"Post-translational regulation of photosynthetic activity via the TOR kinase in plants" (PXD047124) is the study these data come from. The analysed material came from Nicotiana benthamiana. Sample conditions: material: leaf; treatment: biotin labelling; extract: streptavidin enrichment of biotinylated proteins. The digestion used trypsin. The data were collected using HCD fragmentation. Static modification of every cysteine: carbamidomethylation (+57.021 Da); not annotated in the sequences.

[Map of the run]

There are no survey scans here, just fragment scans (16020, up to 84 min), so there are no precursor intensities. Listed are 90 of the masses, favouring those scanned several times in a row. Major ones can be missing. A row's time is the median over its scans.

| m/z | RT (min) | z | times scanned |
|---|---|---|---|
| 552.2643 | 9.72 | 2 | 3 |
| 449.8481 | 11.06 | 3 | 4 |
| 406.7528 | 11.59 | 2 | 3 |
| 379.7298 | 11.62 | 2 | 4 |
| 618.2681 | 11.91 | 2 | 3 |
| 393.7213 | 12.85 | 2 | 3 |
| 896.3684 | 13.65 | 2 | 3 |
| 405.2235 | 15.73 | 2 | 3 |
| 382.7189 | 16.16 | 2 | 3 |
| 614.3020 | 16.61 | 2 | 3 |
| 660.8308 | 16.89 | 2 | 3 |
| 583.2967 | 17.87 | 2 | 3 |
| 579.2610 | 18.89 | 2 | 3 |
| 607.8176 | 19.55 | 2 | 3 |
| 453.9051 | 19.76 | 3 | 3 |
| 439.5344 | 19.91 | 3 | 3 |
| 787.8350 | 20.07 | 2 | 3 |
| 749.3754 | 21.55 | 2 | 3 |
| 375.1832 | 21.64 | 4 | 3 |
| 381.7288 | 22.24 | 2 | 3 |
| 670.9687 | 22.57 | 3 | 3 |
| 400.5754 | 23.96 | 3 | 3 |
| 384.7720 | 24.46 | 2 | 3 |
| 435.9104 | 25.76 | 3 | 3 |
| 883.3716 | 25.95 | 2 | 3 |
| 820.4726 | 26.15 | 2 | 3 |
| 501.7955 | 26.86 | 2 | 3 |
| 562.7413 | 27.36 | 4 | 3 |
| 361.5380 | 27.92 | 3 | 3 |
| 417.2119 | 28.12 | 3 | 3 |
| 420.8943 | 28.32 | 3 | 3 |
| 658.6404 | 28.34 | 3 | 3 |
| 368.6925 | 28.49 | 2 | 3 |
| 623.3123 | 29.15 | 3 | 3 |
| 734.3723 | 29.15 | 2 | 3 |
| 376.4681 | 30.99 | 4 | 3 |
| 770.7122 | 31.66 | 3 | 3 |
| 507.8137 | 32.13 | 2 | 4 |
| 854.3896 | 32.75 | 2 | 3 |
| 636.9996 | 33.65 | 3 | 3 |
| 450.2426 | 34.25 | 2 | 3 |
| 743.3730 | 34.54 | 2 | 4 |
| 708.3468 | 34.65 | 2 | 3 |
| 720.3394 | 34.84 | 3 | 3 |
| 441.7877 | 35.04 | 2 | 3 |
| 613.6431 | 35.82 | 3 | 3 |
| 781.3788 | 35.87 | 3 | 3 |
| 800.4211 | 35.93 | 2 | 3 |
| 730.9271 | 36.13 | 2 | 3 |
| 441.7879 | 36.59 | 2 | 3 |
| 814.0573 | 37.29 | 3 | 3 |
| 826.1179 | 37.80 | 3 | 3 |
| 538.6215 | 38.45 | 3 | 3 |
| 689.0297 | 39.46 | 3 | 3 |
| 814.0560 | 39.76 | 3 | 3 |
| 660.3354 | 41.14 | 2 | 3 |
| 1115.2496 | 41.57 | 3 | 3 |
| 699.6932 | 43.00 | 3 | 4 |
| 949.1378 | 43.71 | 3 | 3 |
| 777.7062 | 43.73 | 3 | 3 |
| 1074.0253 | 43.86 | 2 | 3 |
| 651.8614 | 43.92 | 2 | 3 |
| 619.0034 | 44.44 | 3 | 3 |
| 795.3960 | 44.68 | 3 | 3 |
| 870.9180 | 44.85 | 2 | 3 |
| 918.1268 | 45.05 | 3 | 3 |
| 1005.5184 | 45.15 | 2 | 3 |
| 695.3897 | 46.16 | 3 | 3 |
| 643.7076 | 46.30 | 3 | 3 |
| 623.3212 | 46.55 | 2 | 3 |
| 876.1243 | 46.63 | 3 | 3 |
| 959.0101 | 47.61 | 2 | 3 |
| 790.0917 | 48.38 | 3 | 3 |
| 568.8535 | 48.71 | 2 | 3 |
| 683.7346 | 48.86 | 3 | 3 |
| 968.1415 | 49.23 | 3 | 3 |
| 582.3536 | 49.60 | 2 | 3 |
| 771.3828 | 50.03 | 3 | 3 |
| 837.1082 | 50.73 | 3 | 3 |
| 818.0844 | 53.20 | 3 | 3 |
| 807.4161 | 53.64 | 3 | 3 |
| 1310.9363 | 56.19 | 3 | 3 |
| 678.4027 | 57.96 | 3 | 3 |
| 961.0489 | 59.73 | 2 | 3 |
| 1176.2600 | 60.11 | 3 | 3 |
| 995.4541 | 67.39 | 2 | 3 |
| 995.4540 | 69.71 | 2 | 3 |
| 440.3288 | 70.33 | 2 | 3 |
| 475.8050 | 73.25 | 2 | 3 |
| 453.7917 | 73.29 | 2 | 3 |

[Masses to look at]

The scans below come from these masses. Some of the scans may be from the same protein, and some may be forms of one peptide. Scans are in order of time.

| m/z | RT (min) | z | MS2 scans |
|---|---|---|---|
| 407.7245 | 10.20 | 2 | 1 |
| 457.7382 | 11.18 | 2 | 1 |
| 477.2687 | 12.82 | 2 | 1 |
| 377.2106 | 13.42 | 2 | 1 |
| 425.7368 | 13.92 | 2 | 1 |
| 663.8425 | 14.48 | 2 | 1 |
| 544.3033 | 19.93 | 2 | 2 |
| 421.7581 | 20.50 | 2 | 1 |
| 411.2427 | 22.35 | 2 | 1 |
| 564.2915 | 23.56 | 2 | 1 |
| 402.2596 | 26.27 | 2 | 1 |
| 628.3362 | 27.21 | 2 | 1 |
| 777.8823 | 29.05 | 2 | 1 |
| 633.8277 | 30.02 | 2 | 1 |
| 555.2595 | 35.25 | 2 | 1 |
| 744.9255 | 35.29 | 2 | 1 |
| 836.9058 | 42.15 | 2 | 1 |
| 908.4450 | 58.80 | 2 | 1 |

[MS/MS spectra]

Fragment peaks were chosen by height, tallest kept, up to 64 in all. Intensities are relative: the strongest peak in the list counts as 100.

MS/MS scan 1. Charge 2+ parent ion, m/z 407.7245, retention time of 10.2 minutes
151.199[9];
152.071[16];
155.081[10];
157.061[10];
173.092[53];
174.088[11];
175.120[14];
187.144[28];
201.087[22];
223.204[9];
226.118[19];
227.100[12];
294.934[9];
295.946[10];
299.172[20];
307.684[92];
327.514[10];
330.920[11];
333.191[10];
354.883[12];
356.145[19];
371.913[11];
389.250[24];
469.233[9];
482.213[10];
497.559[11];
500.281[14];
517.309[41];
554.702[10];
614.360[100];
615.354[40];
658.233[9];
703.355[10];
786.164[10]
Proposed peptides: {"AEPQTIR": "fairly high"}
Fragment assignments:
- 175.120: y1
- 389.250: y3
- 517.309: y4
- 614.360: y5
- 307.684: y5++
- 201.087: b2
- 500.281: y4-NH3
- 299.172: y5-NH3++
- 173.092: a2
- 226.118: int PQ
- 227.100: int EP

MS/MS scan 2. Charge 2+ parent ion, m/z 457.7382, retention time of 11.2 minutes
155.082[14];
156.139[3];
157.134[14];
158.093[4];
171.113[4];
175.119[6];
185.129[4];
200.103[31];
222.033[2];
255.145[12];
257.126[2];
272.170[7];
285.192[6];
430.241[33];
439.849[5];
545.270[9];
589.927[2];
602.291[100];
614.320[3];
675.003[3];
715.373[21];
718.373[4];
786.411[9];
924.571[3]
Proposed peptides: {"GAAIGDSAPR": "high"}
Fragment assignments:
- 175.119: y1
- 272.170: y2
- 430.241: y4
- 545.270: y5
- 602.291: y6
- 715.373: y7
- 786.411: y8
- 200.103: b3
- 158.093: y1-NH3
- 255.145: y2-NH3
- 157.134: int AI-CO
- 171.113: int IG
- 185.129: int AI

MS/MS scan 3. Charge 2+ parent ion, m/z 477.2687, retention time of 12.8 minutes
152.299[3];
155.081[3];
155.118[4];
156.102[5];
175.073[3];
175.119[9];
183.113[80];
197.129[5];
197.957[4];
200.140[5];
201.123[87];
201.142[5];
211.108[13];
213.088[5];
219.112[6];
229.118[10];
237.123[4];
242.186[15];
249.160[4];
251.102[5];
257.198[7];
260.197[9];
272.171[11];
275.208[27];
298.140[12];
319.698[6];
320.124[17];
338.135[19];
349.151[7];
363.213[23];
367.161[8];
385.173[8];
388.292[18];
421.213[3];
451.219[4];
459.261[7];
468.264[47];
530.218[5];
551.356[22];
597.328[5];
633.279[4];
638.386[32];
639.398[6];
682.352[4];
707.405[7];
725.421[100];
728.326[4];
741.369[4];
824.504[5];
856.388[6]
Proposed peptides: {"EVSSYLKK": "high"}
Fragment assignments:
- 275.208: y2
- 388.292: y3
- 551.356: y4
- 638.386: y5
- 319.698: y5++
- 725.421: y6
- 363.213: y6++
- 229.118: b2
- 257.198: y2-H2O
- 707.405: y6-H2O
- 211.108: b2-H2O
- 298.140: b3-H2O
- 385.173: b4-H2O
- 201.123: a2
- 468.264: precursor-H2O++
- 175.073: int SS
- 242.186: int LK
- 251.102: int SY
- 320.124: int SSY-H2O
- 338.135: int SSY
- 451.219: int SSYL

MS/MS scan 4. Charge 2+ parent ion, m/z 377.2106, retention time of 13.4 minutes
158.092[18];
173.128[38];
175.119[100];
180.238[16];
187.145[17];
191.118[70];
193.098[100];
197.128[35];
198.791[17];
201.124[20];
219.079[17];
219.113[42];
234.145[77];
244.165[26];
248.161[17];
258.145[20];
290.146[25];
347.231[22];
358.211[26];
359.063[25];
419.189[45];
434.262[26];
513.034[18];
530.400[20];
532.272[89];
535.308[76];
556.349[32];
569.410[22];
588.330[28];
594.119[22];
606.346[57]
Proposed peptides: {"FATSLSK": "fairly high"}
Fragment assignments:
- 234.145: y2
- 347.231: y3
- 434.262: y4
- 535.308: y5
- 606.346: y6
- 219.113: b2
- 588.330: y6-H2O
- 191.118: a2

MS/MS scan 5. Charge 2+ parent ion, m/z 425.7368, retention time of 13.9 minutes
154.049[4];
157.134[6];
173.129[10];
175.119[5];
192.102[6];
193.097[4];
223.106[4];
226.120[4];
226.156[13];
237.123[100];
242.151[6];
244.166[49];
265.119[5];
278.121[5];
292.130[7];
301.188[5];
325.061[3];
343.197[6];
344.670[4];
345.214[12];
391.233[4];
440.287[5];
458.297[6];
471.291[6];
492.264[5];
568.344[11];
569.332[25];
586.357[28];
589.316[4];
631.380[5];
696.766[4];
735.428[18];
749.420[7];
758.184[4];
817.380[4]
Proposed peptides: {"TYQLTPK": "high"}
Fragment assignments:
- 244.166: y2
- 345.214: y3
- 458.297: y4
- 586.357: y5
- 749.420: y6
- 265.119: b2
- 226.156: y2-H2O
- 440.287: y4-H2O
- 568.344: y5-H2O
- 569.332: y5-NH3
- 237.123: a2
- 242.151: int QL
- 292.130: int YQ
- 343.197: int QLT

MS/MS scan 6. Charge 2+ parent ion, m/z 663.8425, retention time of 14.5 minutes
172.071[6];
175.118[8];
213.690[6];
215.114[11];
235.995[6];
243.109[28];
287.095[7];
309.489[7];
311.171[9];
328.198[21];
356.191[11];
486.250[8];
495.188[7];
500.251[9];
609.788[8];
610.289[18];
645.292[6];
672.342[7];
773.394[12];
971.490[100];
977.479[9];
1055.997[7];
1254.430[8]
Proposed peptides: {"GGGALPTTATPNGGR": "high"}
Fragment assignments:
- 175.118: y1
- 500.251: y5
- 672.342: y7
- 773.394: y8
- 971.490: y10
- 486.250: y10++
- 172.071: b3
- 243.109: b4
- 356.191: b5
- 215.114: y2-NH3
- 328.198: a5

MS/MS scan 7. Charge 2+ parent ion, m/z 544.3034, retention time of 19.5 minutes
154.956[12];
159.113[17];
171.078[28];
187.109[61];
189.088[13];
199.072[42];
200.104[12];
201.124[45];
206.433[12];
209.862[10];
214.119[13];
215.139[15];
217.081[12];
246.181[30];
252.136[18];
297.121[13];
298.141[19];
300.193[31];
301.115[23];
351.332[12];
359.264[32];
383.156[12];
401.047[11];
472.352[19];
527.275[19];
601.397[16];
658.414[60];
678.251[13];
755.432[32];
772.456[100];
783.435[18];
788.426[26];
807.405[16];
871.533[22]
Proposed peptides: {"ESVNGEILVK": "high"}
Fragment assignments:
- 246.181: y2
- 359.264: y3
- 472.352: y4
- 601.397: y5
- 658.414: y6
- 772.456: y7
- 871.533: y8
- 217.081: b2
- 755.432: y7-NH3
- 199.072: b2-H2O
- 298.141: b3-H2O
- 189.088: a2
- 159.113: int SV-CO
- 187.109: int SV
- 214.119: int VN
- 301.115: int NGE

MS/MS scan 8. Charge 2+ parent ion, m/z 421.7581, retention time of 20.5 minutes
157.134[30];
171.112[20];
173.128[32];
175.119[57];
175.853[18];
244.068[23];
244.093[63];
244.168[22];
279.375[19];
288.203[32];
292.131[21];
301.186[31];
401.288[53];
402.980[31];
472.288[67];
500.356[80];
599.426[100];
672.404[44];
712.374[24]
Proposed peptides: {"DQVVLIR": "high"}
Fragment assignments:
- 175.119: y1
- 288.203: y2
- 401.288: y3
- 500.356: y4
- 599.426: y5
- 244.093: b2

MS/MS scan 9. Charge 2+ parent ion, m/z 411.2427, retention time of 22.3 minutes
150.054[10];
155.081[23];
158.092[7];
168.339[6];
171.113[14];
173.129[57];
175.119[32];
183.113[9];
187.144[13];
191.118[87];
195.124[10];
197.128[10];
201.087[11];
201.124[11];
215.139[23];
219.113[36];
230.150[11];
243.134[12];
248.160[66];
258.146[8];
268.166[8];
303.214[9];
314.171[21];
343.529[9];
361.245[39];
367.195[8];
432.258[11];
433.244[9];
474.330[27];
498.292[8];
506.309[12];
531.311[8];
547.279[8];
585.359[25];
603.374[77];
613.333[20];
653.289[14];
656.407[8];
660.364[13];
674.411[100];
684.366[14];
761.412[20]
Proposed peptides: {"FAEILTK": "high"}
Fragment assignments:
- 248.160: y2
- 361.245: y3
- 474.330: y4
- 603.374: y5
- 674.411: y6
- 219.113: b2
- 230.150: y2-H2O
- 585.359: y5-H2O
- 656.407: y6-H2O
- 191.118: a2
- 187.144: int LT-CO
- 197.128: int LT-H2O
- 201.087: int AE
- 215.139: int LT
- 243.134: int EI
- 314.171: int AEI

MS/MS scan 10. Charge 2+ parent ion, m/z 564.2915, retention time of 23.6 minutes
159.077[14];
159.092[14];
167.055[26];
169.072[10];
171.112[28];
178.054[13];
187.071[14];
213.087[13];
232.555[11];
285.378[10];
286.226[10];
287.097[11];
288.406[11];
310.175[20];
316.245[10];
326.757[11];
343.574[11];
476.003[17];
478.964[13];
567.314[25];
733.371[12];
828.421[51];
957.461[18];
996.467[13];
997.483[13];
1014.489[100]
Proposed peptides: {"IGEGGFGTVYK": "medium", "LGEGGFGTVYK": "very low"}
The I/L forms fit the peaks equally well.
Fragment assignments, assuming the first:
- 310.175: y2
- 567.314: y5
- 828.421: y8
- 957.461: y9
- 1014.489: y10
- 171.112: b2
- 996.467: y10-H2O
- 159.077: int GT
- 187.071: int GE

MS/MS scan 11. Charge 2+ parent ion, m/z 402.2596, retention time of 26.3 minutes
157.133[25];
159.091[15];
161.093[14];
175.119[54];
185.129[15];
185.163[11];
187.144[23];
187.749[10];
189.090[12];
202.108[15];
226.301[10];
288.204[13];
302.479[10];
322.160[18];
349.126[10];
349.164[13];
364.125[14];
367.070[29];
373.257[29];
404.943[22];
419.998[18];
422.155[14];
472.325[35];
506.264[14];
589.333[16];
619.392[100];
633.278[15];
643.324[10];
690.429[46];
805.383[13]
Proposed peptides: {"IAFVVVR": "high"}
Fragment assignments:
- 175.119: y1
- 373.257: y3
- 472.325: y4
- 619.392: y5
- 690.429: y6
- 185.129: b2
- 157.133: a2

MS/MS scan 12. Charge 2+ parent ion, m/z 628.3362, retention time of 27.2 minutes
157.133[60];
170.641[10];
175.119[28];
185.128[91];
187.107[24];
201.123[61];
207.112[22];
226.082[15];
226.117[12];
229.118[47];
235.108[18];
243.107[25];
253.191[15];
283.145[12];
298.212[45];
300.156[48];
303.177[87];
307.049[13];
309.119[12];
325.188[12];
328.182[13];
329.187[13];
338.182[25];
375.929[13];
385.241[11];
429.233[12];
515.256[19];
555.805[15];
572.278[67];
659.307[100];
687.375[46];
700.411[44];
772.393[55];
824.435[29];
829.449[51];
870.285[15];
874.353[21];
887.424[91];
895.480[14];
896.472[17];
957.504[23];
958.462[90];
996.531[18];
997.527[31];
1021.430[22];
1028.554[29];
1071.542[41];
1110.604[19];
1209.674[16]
Proposed peptides: {"ALLADLSGPDQR": "high"}
Fragment assignments:
- 175.119: y1
- 303.177: y2
- 515.256: y4
- 572.278: y5
- 659.307: y6
- 772.393: y7
- 887.424: y8
- 958.462: y9
- 1071.542: y10
- 185.128: b2
- 298.212: b3
- 157.133: a2
- 201.123: int LS
- 229.118: int DL
- 300.156: int LAD

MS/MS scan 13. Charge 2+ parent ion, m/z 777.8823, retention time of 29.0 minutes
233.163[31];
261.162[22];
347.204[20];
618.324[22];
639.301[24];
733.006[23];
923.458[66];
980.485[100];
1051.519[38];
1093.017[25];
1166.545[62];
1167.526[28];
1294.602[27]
Proposed peptides: no confident match

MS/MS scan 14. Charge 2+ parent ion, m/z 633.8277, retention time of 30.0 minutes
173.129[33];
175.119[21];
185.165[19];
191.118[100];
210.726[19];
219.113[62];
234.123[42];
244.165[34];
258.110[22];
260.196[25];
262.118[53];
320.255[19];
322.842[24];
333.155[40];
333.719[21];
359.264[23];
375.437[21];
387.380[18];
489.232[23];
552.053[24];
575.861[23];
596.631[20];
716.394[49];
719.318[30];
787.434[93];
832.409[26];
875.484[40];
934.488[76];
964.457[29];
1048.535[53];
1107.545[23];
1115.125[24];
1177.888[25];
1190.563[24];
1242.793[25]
Proposed peptides: {"AFNFADNQVLK": "high"}
Fragment assignments:
- 260.196: y2
- 359.264: y3
- 716.394: y6
- 787.434: y7
- 934.488: y8
- 1048.535: y9
- 219.113: b2
- 333.155: b3
- 191.118: a2
- 234.123: int FN-CO
- 262.118: int FN

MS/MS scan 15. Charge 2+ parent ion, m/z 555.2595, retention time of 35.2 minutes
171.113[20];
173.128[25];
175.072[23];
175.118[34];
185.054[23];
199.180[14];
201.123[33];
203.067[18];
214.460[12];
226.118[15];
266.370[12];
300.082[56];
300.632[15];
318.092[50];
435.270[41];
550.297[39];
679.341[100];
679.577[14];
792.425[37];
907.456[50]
Proposed peptides: {"DSDIEDFLR": "high"}
Fragment assignments:
- 175.118: y1
- 435.270: y3
- 550.297: y4
- 679.341: y5
- 792.425: y6
- 907.456: y7
- 203.067: b2
- 318.092: b3
- 185.054: b2-H2O
- 300.082: b3-H2O
- 175.072: a2

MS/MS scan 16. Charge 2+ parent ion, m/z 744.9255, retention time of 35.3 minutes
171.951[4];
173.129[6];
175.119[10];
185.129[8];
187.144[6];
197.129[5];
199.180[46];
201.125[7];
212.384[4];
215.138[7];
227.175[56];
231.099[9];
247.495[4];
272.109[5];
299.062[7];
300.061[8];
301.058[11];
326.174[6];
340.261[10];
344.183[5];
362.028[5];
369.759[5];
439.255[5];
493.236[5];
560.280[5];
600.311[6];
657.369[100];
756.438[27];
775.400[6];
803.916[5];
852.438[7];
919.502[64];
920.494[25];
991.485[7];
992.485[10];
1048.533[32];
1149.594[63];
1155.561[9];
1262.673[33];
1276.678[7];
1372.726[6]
Proposed peptides: {"LIITEYVPNGTLR": "high"}
Fragment assignments:
- 175.119: y1
- 657.369: y6
- 756.438: y7
- 919.502: y8
- 1149.594: y10
- 1262.673: y11
- 227.175: b2
- 340.261: b3
- 199.180: a2
- 187.144: int IT-CO
- 197.129: int VP
- 215.138: int IT
- 231.099: int TE
- 326.174: int ITE-H2O
- 344.183: int ITE

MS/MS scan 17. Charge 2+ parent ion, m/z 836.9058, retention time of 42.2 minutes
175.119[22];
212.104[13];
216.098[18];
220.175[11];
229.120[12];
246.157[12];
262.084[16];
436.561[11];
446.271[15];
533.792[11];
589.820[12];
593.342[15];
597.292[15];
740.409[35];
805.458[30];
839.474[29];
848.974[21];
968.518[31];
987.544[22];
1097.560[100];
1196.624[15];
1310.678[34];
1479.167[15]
Proposed peptides: {"TNM[+15.9949]NVEEVFFSIAR": "high"}
Fragment assignments:
- 175.119: y1
- 246.157: y2
- 446.271: y4
- 593.342: y5
- 740.409: y6
- 839.474: y7
- 968.518: y8
- 1097.560: y9
- 1196.624: y10
- 1310.678: y11
- 216.098: b2
- 589.820: y10-H2O++
- 229.120: int VE
- 262.084: int NM[+15.9949]

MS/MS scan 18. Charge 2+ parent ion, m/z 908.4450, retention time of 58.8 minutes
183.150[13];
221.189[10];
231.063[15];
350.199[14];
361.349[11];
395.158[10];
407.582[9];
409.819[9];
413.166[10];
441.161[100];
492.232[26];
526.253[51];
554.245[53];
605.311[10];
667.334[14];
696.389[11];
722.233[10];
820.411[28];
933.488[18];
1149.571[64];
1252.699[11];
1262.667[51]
Proposed peptides: {"[-17.0265]-QVDDILSELSQLSEEK": "fairly high"}
Fragment assignments:
- 492.232: y4
- 605.311: y5
- 820.411: y7
- 933.488: y8
- 1149.571: y10
- 1262.667: y11
- 441.161: b4
- 554.245: b5
- 667.334: b6
- 413.166: a4
- 526.253: a5
- 231.063: int DD

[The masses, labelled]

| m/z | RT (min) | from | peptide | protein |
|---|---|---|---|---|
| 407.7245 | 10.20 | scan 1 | AEPQTIR | Ras-related protein RABE1c-like (A0A1U7VI67) |
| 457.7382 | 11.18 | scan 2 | GAAIGDSAPR | D-xylose-proton symporter-like 2 isoform X1 (A0A1U7WSR5) |
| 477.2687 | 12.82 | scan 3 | EVSSYLKK | Elongation factor 1-alpha (P43643) |
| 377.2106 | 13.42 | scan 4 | FATSLSK | aspartate--tRNA ligase (A0A1U7XK50) |
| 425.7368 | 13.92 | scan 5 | TYQLTPK | non-specific serine/threonine protein kinase (A0A1S3YJV4) |
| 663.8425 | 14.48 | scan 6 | GGGALPTTATPNGGR | xyloglucan 6-xylosyltransferase (A0A1U7VH62) |
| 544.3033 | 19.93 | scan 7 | ESVNGEILVK | non-specific serine/threonine protein kinase (A0A1S3YJV4) |
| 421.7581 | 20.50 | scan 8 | DQVVLIR | aspartate--tRNA ligase (A0A1U7XK50) |
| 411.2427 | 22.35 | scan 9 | FAEILTK | Elongation factor 1-alpha (P43643) |
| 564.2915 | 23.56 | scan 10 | IGEGGFGTVYK (I or L uncertain) | non-specific serine/threonine protein kinase (A0A1S3YJV4) |
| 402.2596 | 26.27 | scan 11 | IAFVVVR | aspartate--tRNA ligase (A0A1U7XK50) |
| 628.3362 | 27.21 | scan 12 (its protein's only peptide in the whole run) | ALLADLSGPDQR | Sucrose transport protein SUC3 isoform X1 (A0A1U7V3G4) (rests on one peptide) |
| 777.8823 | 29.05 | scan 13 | unlabelled | - |
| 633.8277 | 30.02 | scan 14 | AFNFADNQVLK | xyloglucan 6-xylosyltransferase (A0A1U7VH62) |
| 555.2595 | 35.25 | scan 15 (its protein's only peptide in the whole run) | DSDIEDFLR | N-alpha-acetyltransferase 60 (A0A1U7XHH6) (rests on one peptide) |
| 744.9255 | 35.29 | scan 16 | LIITEYVPNGTLR | non-specific serine/threonine protein kinase (A0A1S3YJV4) |
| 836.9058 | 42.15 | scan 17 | TNM[+15.9949]NVEEVFFSIAR | Ras-related protein RABE1c-like (A0A1U7VI67) |
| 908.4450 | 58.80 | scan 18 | [-17.0265]-QVDDILSELSQLSEEK | D-xylose-proton symporter-like 2 isoform X1 (A0A1U7WSR5) |

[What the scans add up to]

- Scans 1 and 17: 2 peptides of Ras-related protein RABE1c-like (LOC104213704, A0A1U7VI67, Nicotiana sylvestris). These scans cover residues 162-175 and 188-194 of its 216 residues.
- Scans 2 and 18: 2 peptides of D-xylose-proton symporter-like 2 isoform X1 (LOC104226884, A0A1U7WSR5, Nicotiana sylvestris). These scans cover residues 317-342 of its 555 residues.
- Scans 3 and 9: 2 peptides of Elongation factor 1-alpha (P43643, Nicotiana tabacum). These scans cover residues 173-180 and 360-366 of its 447 residues.
- Scans 4, 8 and 11: 3 peptides of aspartate--tRNA ligase (LOC104238567, A0A1U7XK50, Nicotiana sylvestris). These scans cover residues 87-93, 106-112 and 136-142 of its 541 residues.
- Scans 5, 7, 10 and 16: 4 peptides of non-specific serine/threonine protein kinase (LOC107776824, A0A1S3YJV4, Nicotiana tabacum). These scans cover residues 239-249, 304-316, 410-416 and 470-479 of its 519 residues.
- Scans 6 and 14: 2 peptides of xyloglucan 6-xylosyltransferase (LOC104213386, A0A1U7VH62, Nicotiana sylvestris). These scans cover residues 13-27 and 398-408 of its 453 residues.